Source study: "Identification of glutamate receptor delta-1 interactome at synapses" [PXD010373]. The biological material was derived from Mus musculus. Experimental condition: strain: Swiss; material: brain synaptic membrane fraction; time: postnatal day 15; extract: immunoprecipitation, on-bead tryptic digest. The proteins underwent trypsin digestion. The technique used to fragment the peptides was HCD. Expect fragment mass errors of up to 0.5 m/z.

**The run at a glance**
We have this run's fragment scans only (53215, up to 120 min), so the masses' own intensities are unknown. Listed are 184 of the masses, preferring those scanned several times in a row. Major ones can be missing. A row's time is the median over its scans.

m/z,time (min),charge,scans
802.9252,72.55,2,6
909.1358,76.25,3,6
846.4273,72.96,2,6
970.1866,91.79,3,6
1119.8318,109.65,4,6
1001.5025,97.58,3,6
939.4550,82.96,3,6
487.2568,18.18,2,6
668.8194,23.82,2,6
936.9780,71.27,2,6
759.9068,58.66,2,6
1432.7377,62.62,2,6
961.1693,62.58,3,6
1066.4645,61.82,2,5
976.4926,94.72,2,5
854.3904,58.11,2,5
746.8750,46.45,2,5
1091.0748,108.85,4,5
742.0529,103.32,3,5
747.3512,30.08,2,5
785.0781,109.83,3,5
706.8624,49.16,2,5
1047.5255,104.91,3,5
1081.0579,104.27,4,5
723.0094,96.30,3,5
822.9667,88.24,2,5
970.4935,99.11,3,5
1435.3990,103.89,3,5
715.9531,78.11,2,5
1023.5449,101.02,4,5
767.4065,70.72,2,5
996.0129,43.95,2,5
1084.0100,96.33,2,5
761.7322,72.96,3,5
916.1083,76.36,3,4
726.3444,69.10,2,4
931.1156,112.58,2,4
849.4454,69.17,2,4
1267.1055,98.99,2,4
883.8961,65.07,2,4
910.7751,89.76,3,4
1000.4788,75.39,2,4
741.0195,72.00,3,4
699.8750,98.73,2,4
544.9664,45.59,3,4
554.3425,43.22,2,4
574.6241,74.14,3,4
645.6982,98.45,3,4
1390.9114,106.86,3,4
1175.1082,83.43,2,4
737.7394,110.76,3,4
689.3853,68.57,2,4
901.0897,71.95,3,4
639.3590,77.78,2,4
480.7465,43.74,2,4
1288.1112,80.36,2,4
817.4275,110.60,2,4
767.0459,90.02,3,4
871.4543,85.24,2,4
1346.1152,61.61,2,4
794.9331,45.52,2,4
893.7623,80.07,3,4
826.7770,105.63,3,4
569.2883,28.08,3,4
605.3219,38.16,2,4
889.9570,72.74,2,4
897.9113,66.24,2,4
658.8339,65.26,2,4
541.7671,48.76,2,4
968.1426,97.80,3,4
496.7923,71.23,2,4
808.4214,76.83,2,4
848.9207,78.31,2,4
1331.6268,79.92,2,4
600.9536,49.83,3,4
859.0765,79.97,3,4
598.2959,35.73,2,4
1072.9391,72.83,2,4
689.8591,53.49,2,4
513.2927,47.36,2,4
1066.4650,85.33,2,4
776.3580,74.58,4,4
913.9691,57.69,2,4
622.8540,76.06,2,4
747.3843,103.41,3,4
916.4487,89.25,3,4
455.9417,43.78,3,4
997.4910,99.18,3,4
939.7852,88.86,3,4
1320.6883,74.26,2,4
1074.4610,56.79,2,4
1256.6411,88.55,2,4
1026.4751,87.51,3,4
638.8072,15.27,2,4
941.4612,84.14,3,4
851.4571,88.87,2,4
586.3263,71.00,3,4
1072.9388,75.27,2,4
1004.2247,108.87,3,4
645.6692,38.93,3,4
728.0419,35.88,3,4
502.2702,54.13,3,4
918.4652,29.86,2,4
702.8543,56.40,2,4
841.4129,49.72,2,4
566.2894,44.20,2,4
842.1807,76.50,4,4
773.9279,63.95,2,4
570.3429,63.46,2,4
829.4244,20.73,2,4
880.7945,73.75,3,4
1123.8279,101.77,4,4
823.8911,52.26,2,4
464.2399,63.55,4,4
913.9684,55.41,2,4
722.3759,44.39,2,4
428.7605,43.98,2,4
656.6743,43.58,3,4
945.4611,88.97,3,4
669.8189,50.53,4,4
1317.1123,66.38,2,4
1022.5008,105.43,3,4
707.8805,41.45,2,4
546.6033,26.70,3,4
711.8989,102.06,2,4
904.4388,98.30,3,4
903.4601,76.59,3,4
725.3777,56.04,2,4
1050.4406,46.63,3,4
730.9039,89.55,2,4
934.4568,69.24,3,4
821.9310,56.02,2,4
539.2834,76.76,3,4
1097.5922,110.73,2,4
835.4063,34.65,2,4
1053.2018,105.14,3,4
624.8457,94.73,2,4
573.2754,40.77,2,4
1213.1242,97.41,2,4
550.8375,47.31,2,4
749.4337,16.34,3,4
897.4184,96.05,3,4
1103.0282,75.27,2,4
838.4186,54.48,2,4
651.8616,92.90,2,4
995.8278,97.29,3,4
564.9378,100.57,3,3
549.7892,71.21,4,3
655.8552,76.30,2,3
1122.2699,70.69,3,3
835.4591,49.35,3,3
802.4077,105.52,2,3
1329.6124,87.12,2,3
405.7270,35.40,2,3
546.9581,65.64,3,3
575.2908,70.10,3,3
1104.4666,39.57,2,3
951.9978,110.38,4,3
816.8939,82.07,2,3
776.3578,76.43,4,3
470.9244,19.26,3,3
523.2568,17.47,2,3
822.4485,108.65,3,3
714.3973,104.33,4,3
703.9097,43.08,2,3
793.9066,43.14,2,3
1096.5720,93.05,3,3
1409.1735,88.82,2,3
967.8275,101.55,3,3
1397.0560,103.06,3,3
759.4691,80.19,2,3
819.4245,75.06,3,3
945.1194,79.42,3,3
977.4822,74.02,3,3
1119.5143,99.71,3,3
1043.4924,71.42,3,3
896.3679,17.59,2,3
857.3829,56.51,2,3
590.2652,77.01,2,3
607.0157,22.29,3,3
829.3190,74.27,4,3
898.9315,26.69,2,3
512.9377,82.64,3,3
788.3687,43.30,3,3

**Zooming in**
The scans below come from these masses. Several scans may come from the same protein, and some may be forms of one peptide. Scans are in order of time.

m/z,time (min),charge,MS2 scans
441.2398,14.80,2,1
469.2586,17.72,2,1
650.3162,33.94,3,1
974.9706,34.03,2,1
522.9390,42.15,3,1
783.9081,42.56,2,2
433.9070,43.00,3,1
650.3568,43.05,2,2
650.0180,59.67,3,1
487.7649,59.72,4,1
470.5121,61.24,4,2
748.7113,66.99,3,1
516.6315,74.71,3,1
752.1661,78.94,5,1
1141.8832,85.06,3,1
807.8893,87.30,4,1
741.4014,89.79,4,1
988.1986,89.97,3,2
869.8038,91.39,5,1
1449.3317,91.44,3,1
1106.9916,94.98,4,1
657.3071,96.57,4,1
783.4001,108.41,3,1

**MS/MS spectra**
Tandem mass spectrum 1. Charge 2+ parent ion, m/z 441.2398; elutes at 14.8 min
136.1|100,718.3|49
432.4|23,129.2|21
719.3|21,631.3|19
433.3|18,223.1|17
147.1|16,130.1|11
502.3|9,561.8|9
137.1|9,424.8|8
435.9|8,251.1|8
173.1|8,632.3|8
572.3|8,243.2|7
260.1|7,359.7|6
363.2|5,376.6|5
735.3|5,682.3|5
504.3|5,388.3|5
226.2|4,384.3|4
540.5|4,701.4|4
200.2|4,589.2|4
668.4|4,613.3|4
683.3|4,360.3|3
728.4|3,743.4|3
Match: YSENKLK
Est. probability: 99%
From: SLIT-ROBO Rho GTPase-activating protein 3 (Srgap3, Q812A2) (or a close relative)
Identified fragments: 147.1 = y1; 223.1 = a2; 243.2 = y2-NH3; 251.1 = b2; 260.1 = y2; 388.3 = y3; 432.4 = precursor-H2O^2; 502.3 = y4; 613.3 = y5-H2O; 631.3 = y5; 632.3 = y5 isotope; 701.4 = y6-NH3; 718.3 = y6; 719.3 = y6 isotope; 735.3 = b6

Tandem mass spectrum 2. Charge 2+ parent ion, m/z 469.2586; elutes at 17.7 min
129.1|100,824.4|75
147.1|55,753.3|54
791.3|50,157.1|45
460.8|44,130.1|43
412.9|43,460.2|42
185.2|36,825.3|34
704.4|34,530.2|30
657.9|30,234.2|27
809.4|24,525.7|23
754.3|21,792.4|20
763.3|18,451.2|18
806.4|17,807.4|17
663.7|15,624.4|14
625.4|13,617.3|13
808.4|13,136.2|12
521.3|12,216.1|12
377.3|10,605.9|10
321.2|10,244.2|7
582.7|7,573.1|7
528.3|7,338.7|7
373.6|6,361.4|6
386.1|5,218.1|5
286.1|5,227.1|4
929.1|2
Match: LAERFSSK
Est. probability: 99%
From: SLIT-ROBO Rho GTPase-activating protein 3 (Srgap3, Q812A2)
Identified fragments: 129.1 = y1-H2O; 147.1 = y1; 157.1 = a2; 185.2 = b2; 216.1 = y2-H2O; 234.2 = y2; 286.1 = a3; 321.2 = y3; 377.3 = y6^2; 412.9 = y7^2; 451.2 = y4-NH3; 460.2 = precursor-H2O^2; 617.3 = b5; 624.4 = y5; 704.4 = b6; 753.3 = y6; 754.3 = y6 isotope; 791.3 = b7; 792.4 = b7 isotope; 806.4 = y7-H2O; 824.4 = y7; 825.3 = y7 isotope

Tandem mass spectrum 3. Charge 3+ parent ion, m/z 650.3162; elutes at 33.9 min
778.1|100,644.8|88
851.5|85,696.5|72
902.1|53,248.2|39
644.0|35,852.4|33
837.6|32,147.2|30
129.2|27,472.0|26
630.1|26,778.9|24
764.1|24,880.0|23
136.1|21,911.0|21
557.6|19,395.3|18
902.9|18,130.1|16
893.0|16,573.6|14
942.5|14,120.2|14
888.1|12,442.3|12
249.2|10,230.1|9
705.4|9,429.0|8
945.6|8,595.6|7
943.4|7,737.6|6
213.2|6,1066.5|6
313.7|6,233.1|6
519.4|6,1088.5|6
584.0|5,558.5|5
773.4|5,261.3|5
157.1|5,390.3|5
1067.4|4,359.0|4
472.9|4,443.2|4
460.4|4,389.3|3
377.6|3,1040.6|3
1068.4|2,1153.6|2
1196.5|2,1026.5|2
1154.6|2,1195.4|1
Match: RRANQQETEMFYFTK
Est. probability: 99%
From: SLIT-ROBO Rho GTPase-activating protein 3 (Srgap3, Q812A2)
Identified fragments: 120.2 = imm. F; 129.2 = a1 or y1-H2O; 136.1 = imm. Y; 147.2 = y1; 157.1 = b2^2; 230.1 = y2-H2O; 248.2 = y2; 313.7 = b5^2; 395.3 = y3; 442.3 = b7^2; 557.6 = b9^2; 696.5 = b11^2; 705.4 = y5; 778.1 = b12^2; 851.5 = b13^2; 888.1 = y14-H2O^2; 893.0 = b14-H2O^2; 902.1 = b14^2; 1066.5 = y8; 1067.4 = y8 isotope; 1195.4 = y9

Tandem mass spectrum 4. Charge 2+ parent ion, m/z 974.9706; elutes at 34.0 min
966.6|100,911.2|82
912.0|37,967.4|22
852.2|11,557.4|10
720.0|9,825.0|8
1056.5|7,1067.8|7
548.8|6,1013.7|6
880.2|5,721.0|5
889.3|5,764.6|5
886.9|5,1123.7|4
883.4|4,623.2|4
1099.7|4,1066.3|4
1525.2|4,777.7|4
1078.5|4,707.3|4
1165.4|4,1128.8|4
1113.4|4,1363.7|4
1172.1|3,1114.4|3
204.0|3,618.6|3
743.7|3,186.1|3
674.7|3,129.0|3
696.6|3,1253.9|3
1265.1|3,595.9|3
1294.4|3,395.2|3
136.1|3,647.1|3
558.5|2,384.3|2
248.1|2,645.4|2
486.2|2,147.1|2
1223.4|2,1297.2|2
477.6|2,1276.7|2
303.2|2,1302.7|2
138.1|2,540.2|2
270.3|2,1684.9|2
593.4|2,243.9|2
Same neutral mass as scan 3, in a different charge state and at about the same time. Recurring here: that scan's b9^2, y1, y2 and y3.
Match: RRANQQETEMFYFTK
Est. probability: 99%
From: SLIT-ROBO Rho GTPase-activating protein 3 (Srgap3, Q812A2)
Identified fragments: 136.1 = imm. Y; 147.1 = y1; 248.1 = y2; 384.3 = b3; 395.2 = y3; 557.4 = b9^2; 883.4 = b7; 1113.4 = b9; 1363.7 = a11; 1684.9 = b13-NH3

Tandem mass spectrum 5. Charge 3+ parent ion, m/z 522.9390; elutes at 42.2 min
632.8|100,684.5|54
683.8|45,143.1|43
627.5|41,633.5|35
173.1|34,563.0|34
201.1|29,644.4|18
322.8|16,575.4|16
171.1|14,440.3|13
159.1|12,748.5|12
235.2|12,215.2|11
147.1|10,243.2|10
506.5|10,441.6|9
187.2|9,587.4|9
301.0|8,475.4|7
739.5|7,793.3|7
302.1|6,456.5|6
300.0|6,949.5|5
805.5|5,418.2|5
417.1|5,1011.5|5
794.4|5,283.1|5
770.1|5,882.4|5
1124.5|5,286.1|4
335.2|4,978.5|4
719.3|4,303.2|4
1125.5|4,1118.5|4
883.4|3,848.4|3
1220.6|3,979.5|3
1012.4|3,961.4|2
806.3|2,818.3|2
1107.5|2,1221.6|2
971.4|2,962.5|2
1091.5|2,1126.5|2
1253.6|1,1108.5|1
Match: AEIELEYSRSLEK
Est. probability: 99%
From: SLIT-ROBO Rho GTPase-activating protein 3 (Srgap3, Q812A2)
Identified fragments: 147.1 = y1; 173.1 = a2; 201.1 = b2; 286.1 = a3; 441.6 = y7^2; 456.5 = y11^3; 506.5 = y8^2; 563.0 = y9^2; 627.5 = y10^2; 683.8 = y11^2; 719.3 = y6; 739.5 = y12-H2O^2; 748.5 = y12^2; 848.4 = b7; 882.4 = y7; 883.4 = y7 isotope; 1011.5 = y8; 1012.4 = y8 isotope; 1091.5 = b9; 1124.5 = y9; 1125.5 = y9 isotope; 1253.6 = y10

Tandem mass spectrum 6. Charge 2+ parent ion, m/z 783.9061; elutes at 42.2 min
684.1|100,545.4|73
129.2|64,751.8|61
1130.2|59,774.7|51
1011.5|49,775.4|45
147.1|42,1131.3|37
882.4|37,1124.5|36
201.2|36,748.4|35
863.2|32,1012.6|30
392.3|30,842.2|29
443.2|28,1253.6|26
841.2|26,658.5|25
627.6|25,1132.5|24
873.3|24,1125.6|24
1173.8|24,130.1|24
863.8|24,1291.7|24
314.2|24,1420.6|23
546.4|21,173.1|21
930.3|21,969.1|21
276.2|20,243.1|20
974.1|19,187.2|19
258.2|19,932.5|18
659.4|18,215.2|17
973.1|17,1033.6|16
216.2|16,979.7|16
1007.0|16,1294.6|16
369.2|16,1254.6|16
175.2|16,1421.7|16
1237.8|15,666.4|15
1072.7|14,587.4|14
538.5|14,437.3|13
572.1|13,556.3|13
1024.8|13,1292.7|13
The same neutral mass as scan 5, at another charge and at about the same time. Shared peaks include that scan's y1, y7, y8, y9, y10, y10^2, y11^2 and y12^2.
Match: AEIELEYSRSLEK
Est. probability: 99%
From: SLIT-ROBO Rho GTPase-activating protein 3 (Srgap3, Q812A2)
Identified fragments: 129.2 = y1-H2O; 147.1 = y1; 173.1 = a2; 201.2 = b2; 258.2 = y2-H2O; 276.2 = y2; 314.2 = b3; 443.2 = b4; 556.3 = b5; 627.6 = y10^2; 684.1 = y11^2; 748.4 = y12^2; 774.7 = precursor-H2O^2; 882.4 = y7; 1011.5 = y8; 1012.6 = y8 isotope; 1124.5 = y9; 1125.6 = y9 isotope; 1253.6 = y10; 1254.6 = y10 isotope; 1291.7 = b11; 1292.7 = b11 isotope; 1420.6 = b12; 1421.7 = b12 isotope

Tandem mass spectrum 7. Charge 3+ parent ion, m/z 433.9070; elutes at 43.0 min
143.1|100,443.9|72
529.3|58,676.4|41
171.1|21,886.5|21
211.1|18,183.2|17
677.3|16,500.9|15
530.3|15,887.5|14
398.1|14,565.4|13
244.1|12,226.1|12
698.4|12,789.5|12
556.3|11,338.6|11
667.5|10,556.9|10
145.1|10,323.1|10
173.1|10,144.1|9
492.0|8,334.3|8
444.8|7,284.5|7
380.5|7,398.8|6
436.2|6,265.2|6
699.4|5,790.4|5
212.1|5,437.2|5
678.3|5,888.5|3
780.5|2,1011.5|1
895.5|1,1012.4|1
Match: GLENPLFPKER
Est. probability: 99%
From: SLIT-ROBO Rho GTPase-activating protein 3 (Srgap3, Q812A2) (or a close relative)
Identified fragments: 143.1 = a2; 171.1 = b2; 226.1 = y5^3; 265.2 = y4^2; 334.3 = y8^3; 338.6 = y5^2; 443.9 = y7^2; 492.0 = y8-H2O^2; 500.9 = y8^2; 529.3 = y4; 530.3 = y4 isotope; 556.3 = y9-H2O^2; 565.4 = y9^2; 676.4 = y5; 677.3 = y5 isotope; 789.5 = y6; 790.4 = y6 isotope; 886.5 = y7; 887.5 = y7 isotope

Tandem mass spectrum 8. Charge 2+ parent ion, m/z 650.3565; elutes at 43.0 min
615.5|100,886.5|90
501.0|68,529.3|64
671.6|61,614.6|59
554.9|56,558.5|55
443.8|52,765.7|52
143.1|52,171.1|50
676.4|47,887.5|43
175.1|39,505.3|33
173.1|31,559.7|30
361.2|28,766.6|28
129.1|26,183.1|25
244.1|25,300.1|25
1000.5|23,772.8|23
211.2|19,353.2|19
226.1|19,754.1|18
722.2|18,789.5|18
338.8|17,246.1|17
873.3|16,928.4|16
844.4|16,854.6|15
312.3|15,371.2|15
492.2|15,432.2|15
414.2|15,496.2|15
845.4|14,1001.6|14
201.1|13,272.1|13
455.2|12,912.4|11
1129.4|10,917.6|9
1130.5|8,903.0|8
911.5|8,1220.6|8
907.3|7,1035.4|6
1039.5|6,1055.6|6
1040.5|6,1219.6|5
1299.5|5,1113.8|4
Same neutral mass as scan 7, in a different charge state and at about the same time. Recurring here: scan 7's b2, y4, y5, y5^2, y6, y7, y7^2 and y8^2.
Match: GLENPLFPKER
Est. probability: 99%
From: SLIT-ROBO Rho GTPase-activating protein 3 (Srgap3, Q812A2) (or a close relative)
Identified fragments: 143.1 = a2; 171.1 = b2; 175.1 = y1; 272.1 = a3; 300.1 = b3; 338.8 = y5^2; 414.2 = b4 or y3-H2O; 432.2 = y3; 443.8 = y7^2; 501.0 = y8^2; 529.3 = y4; 676.4 = y5; 789.5 = y6; 886.5 = y7; 887.5 = y7 isotope; 1000.5 = y8; 1001.6 = y8 isotope

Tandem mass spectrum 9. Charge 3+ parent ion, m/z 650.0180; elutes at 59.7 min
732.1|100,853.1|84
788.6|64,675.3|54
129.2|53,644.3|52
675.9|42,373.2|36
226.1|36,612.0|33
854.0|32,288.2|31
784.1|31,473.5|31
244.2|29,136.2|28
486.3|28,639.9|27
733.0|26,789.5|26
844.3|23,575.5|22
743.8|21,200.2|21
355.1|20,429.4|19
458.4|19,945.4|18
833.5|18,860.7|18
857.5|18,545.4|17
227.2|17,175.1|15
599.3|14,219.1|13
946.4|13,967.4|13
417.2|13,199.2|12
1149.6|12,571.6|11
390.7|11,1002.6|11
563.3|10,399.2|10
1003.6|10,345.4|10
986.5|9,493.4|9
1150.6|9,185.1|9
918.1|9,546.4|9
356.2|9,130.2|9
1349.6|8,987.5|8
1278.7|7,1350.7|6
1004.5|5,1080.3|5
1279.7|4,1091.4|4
Match: DKEIIAEYEAQIKEIR
Est. probability: 99%
From: SLIT-ROBO Rho GTPase-activating protein 3 (Srgap3, Q812A2)
Identified fragments: 136.2 = imm. Y; 175.1 = y1; 226.1 = b2-H2O; 244.2 = b2; 288.2 = y2; 355.1 = b3-H2O; 373.2 = b3; 399.2 = y3-H2O; 417.2 = y3; 429.4 = y7^2; 458.4 = a4; 486.3 = b4; 545.4 = y4; 575.5 = y9^2; 599.3 = b5; 612.0 = y15^3; 639.9 = y10^2; 644.3 = precursor-H2O^3; 675.3 = y11^2; 732.1 = y12^2; 788.6 = y13^2; 853.1 = y14^2; 857.5 = y7; 986.5 = y8; 1091.4 = b9; 1149.6 = y9; 1150.6 = y9 isotope; 1278.7 = y10; 1279.7 = y10 isotope; 1349.6 = y11; 1350.7 = y11 isotope

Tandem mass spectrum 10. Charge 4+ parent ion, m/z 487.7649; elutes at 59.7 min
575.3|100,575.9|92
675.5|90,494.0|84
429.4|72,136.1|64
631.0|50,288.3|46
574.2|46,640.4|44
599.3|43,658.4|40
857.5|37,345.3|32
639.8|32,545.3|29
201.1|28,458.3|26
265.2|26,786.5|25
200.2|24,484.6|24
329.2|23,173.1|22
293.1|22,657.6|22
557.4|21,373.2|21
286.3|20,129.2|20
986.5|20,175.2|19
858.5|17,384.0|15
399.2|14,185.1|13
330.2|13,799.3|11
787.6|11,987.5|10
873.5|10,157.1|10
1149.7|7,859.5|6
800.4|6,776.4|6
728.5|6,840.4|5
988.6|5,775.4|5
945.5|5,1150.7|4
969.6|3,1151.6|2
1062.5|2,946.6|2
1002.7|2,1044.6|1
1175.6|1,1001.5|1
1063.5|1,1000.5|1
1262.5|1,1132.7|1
The same neutral mass as scan 9, at another charge and at about the same time. The peaks in common include scan 9's y4, y7, y7^2, y8, y9, y9^2, y10^2 and y11^2.
Match: DKEIIAEYEAQIKEIR
Est. probability: 99%
From: SLIT-ROBO Rho GTPase-activating protein 3 (Srgap3, Q812A2)
Identified fragments: 136.1 = imm. Y; 157.1 = y1-H2O; 175.2 = y1; 288.3 = y2; 345.3 = a3; 373.2 = b3; 384.0 = y9^3; 399.2 = y3-H2O; 429.4 = y7^2; 458.3 = a4; 494.0 = y8^2; 545.3 = y4; 575.3 = y9^2; 599.3 = b5; 639.8 = y10^2; 658.4 = y5; 675.5 = y11^2; 786.5 = y6; 787.6 = y6 isotope; 799.3 = b7; 800.4 = b7 isotope; 840.4 = y7-NH3; 857.5 = y7; 858.5 = y7 isotope; 945.5 = b8-NH3; 946.6 = b8-NH3 isotope; 969.6 = y8-NH3; 986.5 = y8; 987.5 = y8 isotope; 1149.7 = y9; 1150.7 = y9 isotope

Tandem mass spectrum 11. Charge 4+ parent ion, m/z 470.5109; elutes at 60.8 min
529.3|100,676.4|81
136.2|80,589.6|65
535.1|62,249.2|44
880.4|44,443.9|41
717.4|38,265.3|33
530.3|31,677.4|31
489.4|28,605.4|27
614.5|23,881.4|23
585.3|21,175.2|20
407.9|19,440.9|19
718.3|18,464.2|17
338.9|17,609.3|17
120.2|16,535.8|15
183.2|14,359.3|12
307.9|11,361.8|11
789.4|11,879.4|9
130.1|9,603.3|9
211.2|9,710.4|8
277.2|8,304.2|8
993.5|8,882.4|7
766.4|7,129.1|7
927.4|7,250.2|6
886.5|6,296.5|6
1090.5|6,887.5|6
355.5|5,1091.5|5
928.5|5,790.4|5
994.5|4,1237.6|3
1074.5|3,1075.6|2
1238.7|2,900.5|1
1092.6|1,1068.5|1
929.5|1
Against scan 7, this peptide measures about 579.32 Da heavier. The peaks in common include scan 7's y4, y4^2, y5, y5^2, y6, y7 and y7^2.
Match: LYFRGLENPLFPKER
Est. probability: 99%
From: SLIT-ROBO Rho GTPase-activating protein 3 (Srgap3, Q812A2) (or a close relative)
Identified fragments: 120.2 = imm. F; 136.2 = imm. Y; 175.2 = y1; 249.2 = a2; 265.3 = y4^2; 277.2 = b2; 296.5 = y7^3; 304.2 = y2; 338.9 = y5^2; 443.9 = y7^2; 529.3 = y4; 530.3 = y4 isotope; 535.1 = y13^3; 589.6 = y14^3; 609.3 = a5; 676.4 = y5; 677.4 = y5 isotope; 789.4 = y6; 790.4 = y6 isotope; 879.4 = b7; 886.5 = y7; 993.5 = b8; 994.5 = b8 isotope; 1090.5 = b9; 1091.5 = b9 isotope

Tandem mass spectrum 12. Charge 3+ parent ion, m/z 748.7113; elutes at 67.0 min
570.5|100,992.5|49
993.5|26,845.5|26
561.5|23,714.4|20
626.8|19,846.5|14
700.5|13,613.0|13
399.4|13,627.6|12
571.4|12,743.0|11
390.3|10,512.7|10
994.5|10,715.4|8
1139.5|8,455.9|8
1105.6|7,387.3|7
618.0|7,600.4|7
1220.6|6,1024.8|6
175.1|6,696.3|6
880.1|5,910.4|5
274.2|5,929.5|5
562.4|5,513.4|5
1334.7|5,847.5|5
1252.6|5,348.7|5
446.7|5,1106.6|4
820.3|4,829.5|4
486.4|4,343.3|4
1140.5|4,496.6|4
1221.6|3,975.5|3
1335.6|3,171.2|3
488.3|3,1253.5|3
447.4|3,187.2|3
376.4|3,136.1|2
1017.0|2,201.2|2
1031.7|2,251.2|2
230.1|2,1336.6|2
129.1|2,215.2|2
Match: ESRDHATLNDIFMNNVIVR
Est. probability: 99%
From: SLIT-ROBO Rho GTPase-activating protein 3 (Srgap3, Q812A2)
Identified fragments: 175.1 = y1; 187.2 = b3^2; 274.2 = y2; 387.3 = y3; 390.3 = b7-H2O^2; 399.4 = b7^2; 486.4 = y4; 488.3 = b4; 512.7 = b9^2; 561.5 = b10-H2O^2; 570.5 = b10^2; 600.4 = y5; 626.8 = b11^2; 696.3 = b6; 700.5 = b12^2; 714.4 = y6; 715.4 = y6 isotope; 743.0 = precursor-H2O^3; 845.5 = y7; 846.5 = y7 isotope; 880.1 = b15^2; 910.4 = b8; 929.5 = b16^2; 975.5 = y8-NH3; 992.5 = y8; 993.5 = y8 isotope; 1105.6 = y9; 1106.6 = y9 isotope; 1139.5 = b10; 1140.5 = b10 isotope; 1220.6 = y10; 1221.6 = y10 isotope; 1252.6 = b11; 1253.5 = b11 isotope; 1334.7 = y11; 1335.6 = y11 isotope

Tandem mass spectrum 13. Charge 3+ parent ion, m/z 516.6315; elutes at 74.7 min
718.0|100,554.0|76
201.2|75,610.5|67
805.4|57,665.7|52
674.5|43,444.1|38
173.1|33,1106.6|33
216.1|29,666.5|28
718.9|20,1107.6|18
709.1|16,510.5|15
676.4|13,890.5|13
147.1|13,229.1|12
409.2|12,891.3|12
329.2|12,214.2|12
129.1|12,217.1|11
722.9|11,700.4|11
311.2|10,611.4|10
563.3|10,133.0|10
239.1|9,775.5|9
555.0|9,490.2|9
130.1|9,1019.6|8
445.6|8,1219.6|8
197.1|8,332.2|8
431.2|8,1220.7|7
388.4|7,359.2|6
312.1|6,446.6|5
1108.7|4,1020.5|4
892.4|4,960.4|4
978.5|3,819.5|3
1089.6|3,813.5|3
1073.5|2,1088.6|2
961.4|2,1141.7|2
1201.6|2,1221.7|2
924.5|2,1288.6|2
Match: LSQISEDVIRLFK
Est. probability: 99%
From: SLIT-ROBO Rho GTPase-activating protein 3 (Srgap3, Q812A2)
Identified fragments: 129.1 = y1-H2O; 147.1 = y1; 173.1 = a2; 201.2 = b2; 311.2 = b3-H2O; 329.2 = b3; 388.4 = y6^2; 445.6 = y7^2; 510.5 = y8^2; 554.0 = y9^2; 563.3 = y4; 610.5 = y10^2; 674.5 = y11^2; 676.4 = y5; 709.1 = y12-H2O^2; 718.0 = y12^2; 775.5 = y6; 890.5 = y7; 1019.6 = y8; 1020.5 = y8 isotope; 1088.6 = y9-H2O; 1089.6 = y9-NH3; 1106.6 = y9; 1107.6 = y9 isotope; 1141.7 = b10; 1219.6 = y10; 1220.7 = y10 isotope

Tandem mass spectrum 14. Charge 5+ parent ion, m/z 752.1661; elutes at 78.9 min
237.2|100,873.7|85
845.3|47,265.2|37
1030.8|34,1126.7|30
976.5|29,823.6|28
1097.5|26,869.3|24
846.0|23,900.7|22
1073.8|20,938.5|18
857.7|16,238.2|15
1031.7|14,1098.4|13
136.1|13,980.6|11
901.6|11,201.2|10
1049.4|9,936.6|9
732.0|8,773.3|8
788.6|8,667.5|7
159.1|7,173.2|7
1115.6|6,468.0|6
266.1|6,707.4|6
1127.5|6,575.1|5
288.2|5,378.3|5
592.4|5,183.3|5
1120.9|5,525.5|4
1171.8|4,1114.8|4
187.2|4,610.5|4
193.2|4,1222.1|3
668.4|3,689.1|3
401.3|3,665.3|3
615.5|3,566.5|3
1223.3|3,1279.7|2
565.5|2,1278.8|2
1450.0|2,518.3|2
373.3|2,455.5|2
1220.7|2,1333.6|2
Match: TYLSAEYNLETSRHEGLDVIENAVDNLDSRSDK picked at isotope +3
Est. probability: 98%
From: SLIT-ROBO Rho GTPase-activating protein 3 (Srgap3, Q812A2)
Identified fragments: 136.1 = imm. Y; 237.2 = a2; 265.2 = b2; 378.3 = b3; 468.0 = y8^2; 525.5 = y9^2; 592.4 = y5; 610.5 = y11^2; 665.3 = b6; 667.5 = y12^2; 707.4 = y6; 732.0 = y13^2; 788.6 = y14^2; 846.0 = b22^3; 857.7 = y23^3; 900.7 = y24^3; 938.5 = y25^3; 976.5 = y26^3; 980.6 = y18^2; 1030.8 = y27^3; 1049.4 = y9; 1073.8 = y28^3; 1097.5 = y29^3; 1126.7 = y30^3; 1333.6 = y12

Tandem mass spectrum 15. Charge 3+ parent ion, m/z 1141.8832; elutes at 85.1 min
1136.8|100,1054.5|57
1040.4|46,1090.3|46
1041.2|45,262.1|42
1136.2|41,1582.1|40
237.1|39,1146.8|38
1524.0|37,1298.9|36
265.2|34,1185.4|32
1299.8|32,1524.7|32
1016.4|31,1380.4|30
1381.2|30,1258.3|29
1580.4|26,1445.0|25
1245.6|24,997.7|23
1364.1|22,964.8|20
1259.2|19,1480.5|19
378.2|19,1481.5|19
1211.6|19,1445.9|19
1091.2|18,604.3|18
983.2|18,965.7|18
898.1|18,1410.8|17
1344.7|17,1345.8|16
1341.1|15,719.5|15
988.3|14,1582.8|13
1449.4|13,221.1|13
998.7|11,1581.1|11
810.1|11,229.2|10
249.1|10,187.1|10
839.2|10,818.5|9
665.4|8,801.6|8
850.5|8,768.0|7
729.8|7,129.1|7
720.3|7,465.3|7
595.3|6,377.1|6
Match: TYLSAEYNLETSRHEGLDVIENAVDNLDSR
Est. probability: 99%
From: SLIT-ROBO Rho GTPase-activating protein 3 (Srgap3, Q812A2)
Identified fragments: 237.1 = a2; 262.1 = y2; 265.2 = b2; 377.1 = y3; 378.2 = b3; 465.3 = b4; 604.3 = y5; 665.4 = b6; 719.5 = y6; 720.3 = y6 isotope; 801.6 = y7-NH3; 818.5 = y7; 898.1 = b15^2; 983.2 = b17^2; 1016.4 = y27^3; 1040.4 = b18^2; 1090.3 = b19^2; 1136.2 = precursor-H2O^3; 1146.8 = b20^2; 1185.4 = y21^2; 1245.6 = y11; 1298.9 = y23^2; 1344.7 = y12; 1345.8 = y12 isotope; 1380.4 = y24^2; 1410.8 = b25^2; 1445.0 = y25^2; 1480.5 = y26^2; 1524.0 = y27^2 or b27^2; 1580.4 = y28^2; 1582.1 = b28^2

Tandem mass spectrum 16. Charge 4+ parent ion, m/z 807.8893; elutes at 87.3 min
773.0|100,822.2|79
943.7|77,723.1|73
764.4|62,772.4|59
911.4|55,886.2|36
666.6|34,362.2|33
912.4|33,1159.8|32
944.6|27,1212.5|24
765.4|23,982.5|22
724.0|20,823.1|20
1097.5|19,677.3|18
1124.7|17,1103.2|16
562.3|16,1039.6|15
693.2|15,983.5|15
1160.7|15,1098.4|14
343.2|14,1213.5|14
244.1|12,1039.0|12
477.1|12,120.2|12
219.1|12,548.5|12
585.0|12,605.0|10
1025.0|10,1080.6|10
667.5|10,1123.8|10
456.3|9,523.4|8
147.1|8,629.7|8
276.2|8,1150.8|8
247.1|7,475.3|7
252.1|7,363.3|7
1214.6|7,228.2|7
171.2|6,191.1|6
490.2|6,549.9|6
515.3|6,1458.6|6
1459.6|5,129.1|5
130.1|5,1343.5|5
Match: HNGVDGLIPHQYIVVQDMDDAFSDSLSQK
Est. probability: 99%
From: SLIT-ROBO Rho GTPase-activating protein 3 (Srgap3, Q812A2)
Identified fragments: 120.2 = imm. F; 129.1 = y1-H2O; 147.1 = y1; 252.1 = b2; 362.2 = y3; 363.3 = y3 isotope; 456.3 = y8^2; 475.3 = y4; 515.3 = b14^3; 548.5 = b15^3; 562.3 = y5; 585.0 = b11^2; 629.7 = b17^3; 666.6 = b12^2; 677.3 = y6; 693.2 = b7; 723.1 = b13^2; 764.4 = y7; 765.4 = y7 isotope; 772.4 = b14^2; 822.2 = b15^2; 886.2 = b16^2; 911.4 = y8; 912.4 = y8 isotope; 943.7 = b17^2; 982.5 = y9; 983.5 = y9 isotope; 1097.5 = y10; 1098.4 = y10 isotope; 1123.8 = b20^2; 1159.8 = b21^2; 1212.5 = y11; 1213.5 = y11 isotope; 1343.5 = y12; 1458.6 = y13; 1459.6 = y13 isotope

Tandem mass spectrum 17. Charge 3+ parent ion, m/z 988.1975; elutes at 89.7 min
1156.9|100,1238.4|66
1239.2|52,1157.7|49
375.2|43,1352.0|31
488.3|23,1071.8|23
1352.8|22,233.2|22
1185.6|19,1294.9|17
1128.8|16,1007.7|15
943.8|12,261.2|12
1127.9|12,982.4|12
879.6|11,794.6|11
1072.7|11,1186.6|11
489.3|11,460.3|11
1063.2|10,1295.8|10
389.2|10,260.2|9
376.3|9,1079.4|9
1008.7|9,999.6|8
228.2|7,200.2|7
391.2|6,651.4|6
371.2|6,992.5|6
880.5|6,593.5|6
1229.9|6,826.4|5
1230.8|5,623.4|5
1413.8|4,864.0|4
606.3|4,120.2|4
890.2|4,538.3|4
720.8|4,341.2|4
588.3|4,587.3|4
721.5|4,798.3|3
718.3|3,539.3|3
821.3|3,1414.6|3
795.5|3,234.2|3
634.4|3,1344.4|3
Match: FINLYGLQQQGIFRVPGSQVEVNDIK
Est. probability: 99%
From: SLIT-ROBO Rho GTPase-activating protein 3 (Srgap3, Q812A2)
Identified fragments: 233.2 = a2; 260.2 = y2; 261.2 = b2; 375.2 = y3 or b3; 460.3 = a4; 488.3 = b4; 489.3 = y4; 588.3 = y5; 593.5 = y11^2; 634.4 = b5-NH3; 651.4 = b5; 720.8 = y13^2; 794.6 = y14^2; 798.3 = y7-H2O; 879.6 = y16^2; 943.8 = y17^2; 982.4 = precursor-H2O^3; 1007.7 = y18^2; 1071.8 = y19^2; 1127.9 = y20^2; 1156.9 = y21^2; 1185.6 = y11; 1186.6 = y11 isotope; 1238.4 = y22^2; 1294.9 = y23^2 or b23^2; 1352.0 = y24^2

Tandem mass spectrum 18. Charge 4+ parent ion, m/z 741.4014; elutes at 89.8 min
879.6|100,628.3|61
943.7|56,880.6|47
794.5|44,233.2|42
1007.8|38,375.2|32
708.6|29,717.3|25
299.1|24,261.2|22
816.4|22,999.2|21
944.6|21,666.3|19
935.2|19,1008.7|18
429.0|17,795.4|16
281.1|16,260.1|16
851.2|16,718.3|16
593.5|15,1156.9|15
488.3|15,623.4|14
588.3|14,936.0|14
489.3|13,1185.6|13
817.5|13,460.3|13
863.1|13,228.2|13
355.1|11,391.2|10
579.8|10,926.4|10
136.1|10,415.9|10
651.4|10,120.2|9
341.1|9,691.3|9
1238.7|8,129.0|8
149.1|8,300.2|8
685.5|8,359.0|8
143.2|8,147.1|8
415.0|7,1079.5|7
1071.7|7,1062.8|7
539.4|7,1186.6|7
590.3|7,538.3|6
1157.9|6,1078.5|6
Same neutral mass as scan 17, at another charge and at about the same time. The peaks in common include that scan's y11, y14^2, y16^2, y17^2, y18^2, y19^2, y21^2 and y22^2.
Match: FINLYGLQQQGIFRVPGSQVEVNDIK
Est. probability: 99%
From: SLIT-ROBO Rho GTPase-activating protein 3 (Srgap3, Q812A2)
Identified fragments: 129.0 = y1-H2O; 136.1 = imm. Y; 147.1 = y1; 233.2 = a2; 260.1 = y2; 261.2 = b2; 359.0 = y6^2; 375.2 = y3 or b3; 460.3 = a4; 488.3 = b4; 489.3 = y4; 539.4 = b9^2; 588.3 = y5; 651.4 = b5; 691.3 = b6-NH3; 717.3 = y6; 794.5 = y14^2; 816.4 = y7; 817.5 = y7 isotope; 851.2 = y15^2; 879.6 = y16^2; 926.4 = y8-H2O; 943.7 = y17^2; 1007.8 = y18^2; 1071.7 = y19^2; 1156.9 = y21^2; 1185.6 = y11; 1186.6 = y11 isotope; 1238.7 = y22^2

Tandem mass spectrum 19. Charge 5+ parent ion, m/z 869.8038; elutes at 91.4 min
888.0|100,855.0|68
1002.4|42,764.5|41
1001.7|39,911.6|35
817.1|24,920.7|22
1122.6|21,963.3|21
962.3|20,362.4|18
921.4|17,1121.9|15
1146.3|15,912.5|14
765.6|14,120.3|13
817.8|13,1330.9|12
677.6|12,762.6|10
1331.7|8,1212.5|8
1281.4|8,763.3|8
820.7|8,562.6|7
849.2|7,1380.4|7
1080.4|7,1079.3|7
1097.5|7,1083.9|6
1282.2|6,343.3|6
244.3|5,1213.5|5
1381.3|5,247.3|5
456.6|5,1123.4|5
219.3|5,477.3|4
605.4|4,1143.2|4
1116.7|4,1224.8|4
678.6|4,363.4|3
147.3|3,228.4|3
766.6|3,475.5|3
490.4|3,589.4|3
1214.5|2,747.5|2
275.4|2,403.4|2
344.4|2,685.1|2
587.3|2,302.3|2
Relative to scan 16, this peptide measures about 1116.45 Da heavier. Recurring here: scan 16's y3, y4, y5, y6, y7, y8, y8^2 and y10. Moved by the same mass, divided by the ion's charge: scan 16's b11^2 to 1143.2 (b20^2 here), b12^2 to 1224.8 (b21^2 here), b13^2 to 1281.4 (b22^2 here), b14^2 to 1330.9 (b23^2 here), b15^2 to 1380.4 (b24^2 here).
Match: ASEDWWEGRHNGVDGLIPHQYIVVQDMDDAFSDSLSQK
Est. probability: 99%
From: SLIT-ROBO Rho GTPase-activating protein 3 (Srgap3, Q812A2)
Identified fragments: 120.3 = imm. F; 147.3 = y1; 275.4 = y2; 362.4 = y3; 363.4 = y3 isotope; 403.4 = b4; 456.6 = y8^2; 475.5 = y4; 562.6 = y5; 589.4 = b5; 677.6 = y6; 678.6 = y6 isotope; 685.1 = b11^2; 762.6 = b20^3; 764.5 = y7; 765.6 = y7 isotope; 817.1 = b21^3; 820.7 = b14^2; 911.6 = y8; 912.5 = y8 isotope; 920.7 = b24^3; 962.3 = b17^2; 963.3 = b25^3; 1001.7 = b26^3; 1079.3 = b19^2; 1097.5 = y10; 1143.2 = b20^2; 1212.5 = y21^2 or y11; 1224.8 = b21^2; 1281.4 = b22^2; 1330.9 = b23^2; 1380.4 = b24^2

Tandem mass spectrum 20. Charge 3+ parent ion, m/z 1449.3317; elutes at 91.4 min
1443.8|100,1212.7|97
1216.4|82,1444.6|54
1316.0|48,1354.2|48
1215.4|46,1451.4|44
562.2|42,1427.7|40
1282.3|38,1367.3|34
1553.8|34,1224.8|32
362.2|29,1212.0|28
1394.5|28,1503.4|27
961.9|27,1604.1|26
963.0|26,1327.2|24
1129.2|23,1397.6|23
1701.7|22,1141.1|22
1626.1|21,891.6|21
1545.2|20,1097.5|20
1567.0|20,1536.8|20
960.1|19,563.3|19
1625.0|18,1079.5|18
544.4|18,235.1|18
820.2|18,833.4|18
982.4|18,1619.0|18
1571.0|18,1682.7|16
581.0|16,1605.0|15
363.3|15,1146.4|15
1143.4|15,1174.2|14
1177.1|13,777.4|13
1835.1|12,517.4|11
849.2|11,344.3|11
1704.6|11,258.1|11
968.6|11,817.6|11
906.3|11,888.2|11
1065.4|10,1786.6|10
Relative to scan 19, this peptide measures about 0.99 Da heavier. The peaks in common include scan 19's y3, y5 and y10.
Match: ASEDWWEGRHN[Deamidated]GVDGLIPHQYIVVQDMDDAFSDSLSQK
Est. probability: 70%
Also possible: another sequence or form, 30%
From: SLIT-ROBO Rho GTPase-activating protein 3 (Srgap3, Q812A2), if the peptide is right
Identified fragments: 344.3 = y3-H2O; 362.2 = y3; 544.4 = y5-H2O; 562.2 = y5; 563.3 = y5 isotope; 906.3 = b16^2; 982.4 = y9; 1079.5 = b19^2 or y10-H2O; 1097.5 = y10; 1212.0 = y21^2; 1212.7 = y11; 1216.4 = b21-H2O^2; 1443.8 = precursor-H2O^3; 1682.7 = b29^2; 1786.6 = y32^2

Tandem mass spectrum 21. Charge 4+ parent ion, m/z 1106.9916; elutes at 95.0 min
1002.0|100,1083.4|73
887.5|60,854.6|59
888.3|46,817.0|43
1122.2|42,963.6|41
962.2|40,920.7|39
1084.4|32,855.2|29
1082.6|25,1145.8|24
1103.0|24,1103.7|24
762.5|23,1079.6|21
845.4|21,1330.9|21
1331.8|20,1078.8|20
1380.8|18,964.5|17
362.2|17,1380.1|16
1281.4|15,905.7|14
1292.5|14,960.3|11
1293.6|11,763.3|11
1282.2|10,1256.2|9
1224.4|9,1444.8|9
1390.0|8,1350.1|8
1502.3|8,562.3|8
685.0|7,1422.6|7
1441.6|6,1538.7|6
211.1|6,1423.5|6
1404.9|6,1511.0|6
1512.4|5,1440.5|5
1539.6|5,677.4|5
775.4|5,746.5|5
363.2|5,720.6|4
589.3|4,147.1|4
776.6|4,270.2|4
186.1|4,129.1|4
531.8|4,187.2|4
Against scan 19, this peptide measures about 79.95 Da heavier. Shared peaks include scan 19's b22^2, b23^2, b24^3, b25^3, y1, y3, y5 and y6.
Match: ASEDWWEGRHNGVDGLIPHQYIVVQDMDDAFS[Phospho]DSLSQK
Est. probability: 85%
Also possible: ASEDWWEGRHNGVDGLIPHQYIVVQDMDDAFSDS[Phospho]LSQK, 10%
The site of the modification is ambiguous.
From: SLIT-ROBO Rho GTPase-activating protein 3 (Srgap3, Q812A2)
Identified fragments for the leading candidate: 129.1 = y1-H2O; 147.1 = y1; 270.2 = b3-H2O; 362.2 = y3; 363.2 = y3 isotope; 531.8 = y9^2; 562.3 = y5; 677.4 = y6; 685.0 = b11^2; 746.5 = y7-H3PO4; 762.5 = b20^3; 775.4 = b6; 817.0 = b21^3; 854.6 = b22^3; 887.5 = b23^3; 905.7 = b16^2; 920.7 = b24^3; 962.2 = b17^2; 963.6 = b25^3; 1078.8 = b19^2; 1082.6 = precursor-H3PO4^4; 1103.7 = y29^3; 1122.2 = b29^3; 1145.8 = b30^3; 1224.4 = b21^2; 1256.2 = b33-H3PO4^3; 1281.4 = b22^2; 1292.5 = y11; 1293.6 = y11 isotope; 1330.9 = b23^2; 1380.1 = b24^2 or y35^3; 1440.5 = y13-H3PO4; 1538.7 = y13; 1539.6 = y13 isotope

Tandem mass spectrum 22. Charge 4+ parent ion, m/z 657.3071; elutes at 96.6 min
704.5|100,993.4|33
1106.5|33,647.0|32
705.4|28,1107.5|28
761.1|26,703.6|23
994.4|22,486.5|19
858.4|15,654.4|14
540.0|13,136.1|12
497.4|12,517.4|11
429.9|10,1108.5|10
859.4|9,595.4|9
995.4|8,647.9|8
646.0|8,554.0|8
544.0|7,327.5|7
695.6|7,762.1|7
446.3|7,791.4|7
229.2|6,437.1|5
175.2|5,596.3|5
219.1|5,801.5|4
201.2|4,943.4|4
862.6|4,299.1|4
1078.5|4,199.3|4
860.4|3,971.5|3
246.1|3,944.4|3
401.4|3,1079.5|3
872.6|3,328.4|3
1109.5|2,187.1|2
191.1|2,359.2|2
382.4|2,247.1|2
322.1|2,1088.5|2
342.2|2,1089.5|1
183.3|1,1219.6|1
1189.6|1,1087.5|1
Match: YYIHDVSDLIDCCDLGFHASLAR
Est. probability: 99%
From: SLIT-ROBO Rho GTPase-activating protein 3 (Srgap3, Q812A2)
Identified fragments: 136.1 = imm. Y; 175.2 = y1; 229.2 = y2-NH3; 246.1 = y2; 299.1 = a2; 359.2 = y3; 401.4 = y7^2; 429.9 = y8^2; 446.3 = y4; 486.5 = y9^2; 497.4 = b8^2; 517.4 = y5; 544.0 = y10^2; 595.4 = y11^2; 647.0 = y12^2; 654.4 = y6; 704.5 = y13^2; 761.1 = y14^2; 791.4 = b6; 801.5 = y7; 858.4 = y8; 859.4 = y8 isotope; 971.5 = y9; 993.4 = b8; 994.4 = b8 isotope; 1078.5 = a9; 1106.5 = b9; 1107.5 = b9 isotope; 1189.6 = y11; 1219.6 = b10

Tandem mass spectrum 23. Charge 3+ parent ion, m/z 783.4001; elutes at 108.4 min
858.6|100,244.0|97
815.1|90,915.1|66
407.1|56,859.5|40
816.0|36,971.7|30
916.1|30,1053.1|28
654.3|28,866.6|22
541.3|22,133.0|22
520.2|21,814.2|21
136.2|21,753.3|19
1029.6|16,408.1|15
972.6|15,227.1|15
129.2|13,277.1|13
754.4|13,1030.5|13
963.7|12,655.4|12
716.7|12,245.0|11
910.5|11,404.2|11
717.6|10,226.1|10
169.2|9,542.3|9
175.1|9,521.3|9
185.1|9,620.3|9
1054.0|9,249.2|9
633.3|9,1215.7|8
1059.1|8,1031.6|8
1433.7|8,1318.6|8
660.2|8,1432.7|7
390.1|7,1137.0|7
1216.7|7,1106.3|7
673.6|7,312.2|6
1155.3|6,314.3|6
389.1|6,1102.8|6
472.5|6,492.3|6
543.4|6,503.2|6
Match: DQYLLSPVNCWYLVLHQTR
Est. probability: 99%
From: SLIT-ROBO Rho GTPase-activating protein 3 (Srgap3, Q812A2)
Identified fragments: 136.2 = imm. Y; 175.1 = y1; 226.1 = b2-H2O; 227.1 = b2-NH3; 244.0 = b2; 389.1 = b3-H2O; 390.1 = b3-NH3; 404.2 = y3; 407.1 = b3; 408.1 = b3 isotope; 503.2 = b4-NH3; 520.2 = b4; 521.3 = b4 isotope; 541.3 = y4; 542.3 = y4 isotope; 633.3 = b5; 654.3 = y5; 655.4 = y5 isotope; 716.7 = y11^2; 753.3 = y6; 815.1 = y13^2; 858.6 = y14^2; 866.6 = y7; 915.1 = y15^2; 971.7 = y16^2; 1029.6 = y8; 1053.1 = y17^2; 1215.7 = y9; 1216.7 = y9 isotope; 1318.6 = y10; 1432.7 = y11; 1433.7 = y11 isotope

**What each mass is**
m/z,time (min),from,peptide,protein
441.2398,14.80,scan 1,YSENKLK,Srgap3 (or a close relative)
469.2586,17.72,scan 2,LAERFSSK,Srgap3
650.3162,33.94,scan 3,RRANQQETEMFYFTK,Srgap3
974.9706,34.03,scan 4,RRANQQETEMFYFTK,Srgap3
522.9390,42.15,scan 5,AEIELEYSRSLEK,Srgap3
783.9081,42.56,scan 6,AEIELEYSRSLEK,Srgap3
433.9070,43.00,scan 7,GLENPLFPKER,Srgap3 (or a close relative)
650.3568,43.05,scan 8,GLENPLFPKER,Srgap3 (or a close relative)
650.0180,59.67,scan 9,DKEIIAEYEAQIKEIR,Srgap3
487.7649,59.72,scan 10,DKEIIAEYEAQIKEIR,Srgap3
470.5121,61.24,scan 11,LYFRGLENPLFPKER,Srgap3 (or a close relative)
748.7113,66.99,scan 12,ESRDHATLNDIFMNNVIVR,Srgap3
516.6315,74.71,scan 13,LSQISEDVIRLFK,Srgap3
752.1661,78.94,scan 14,TYLSAEYNLETSRHEGLDVIENAVDNLDSRSDK picked at isotope +3,Srgap3
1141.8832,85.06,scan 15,TYLSAEYNLETSRHEGLDVIENAVDNLDSR,Srgap3
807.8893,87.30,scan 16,HNGVDGLIPHQYIVVQDMDDAFSDSLSQK,Srgap3
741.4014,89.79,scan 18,FINLYGLQQQGIFRVPGSQVEVNDIK,Srgap3
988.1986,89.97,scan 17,FINLYGLQQQGIFRVPGSQVEVNDIK,Srgap3
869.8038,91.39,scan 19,ASEDWWEGRHNGVDGLIPHQYIVVQDMDDAFSDSLSQK,Srgap3
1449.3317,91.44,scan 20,ASEDWWEGRHN[Deamidated]GVDGLIPHQYIVVQDMDDAFSDSLSQK (uncertain),"Srgap3, if the peptide is right"
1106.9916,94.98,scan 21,ASEDWWEGRHNGVDGLIPHQYIVVQDMDDAFS[Phospho]DSLSQK (site uncertain),Srgap3
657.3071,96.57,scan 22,YYIHDVSDLIDCCDLGFHASLAR,Srgap3
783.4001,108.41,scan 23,DQYLLSPVNCWYLVLHQTR,Srgap3

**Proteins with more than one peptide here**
- Scans 1, 2, 3, 4, 5, 6, 7, 8, 9, 10, 11, 12, 13, 14, 15, 16, 17, 18, 19, 21, 22 and 23: 16 peptides of SLIT-ROBO Rho GTPase-activating protein 3 (Srgap3, Q812A2). These scans cover residues 10-25, 57-77, 89-107, 109-140, 229-235, 257-279, 283-315, 428-442, 529-554, 582-596 and 777-814 of its 1099 residues. 3 of the peptides could also come from a close relative. Scan 20 may belong here too.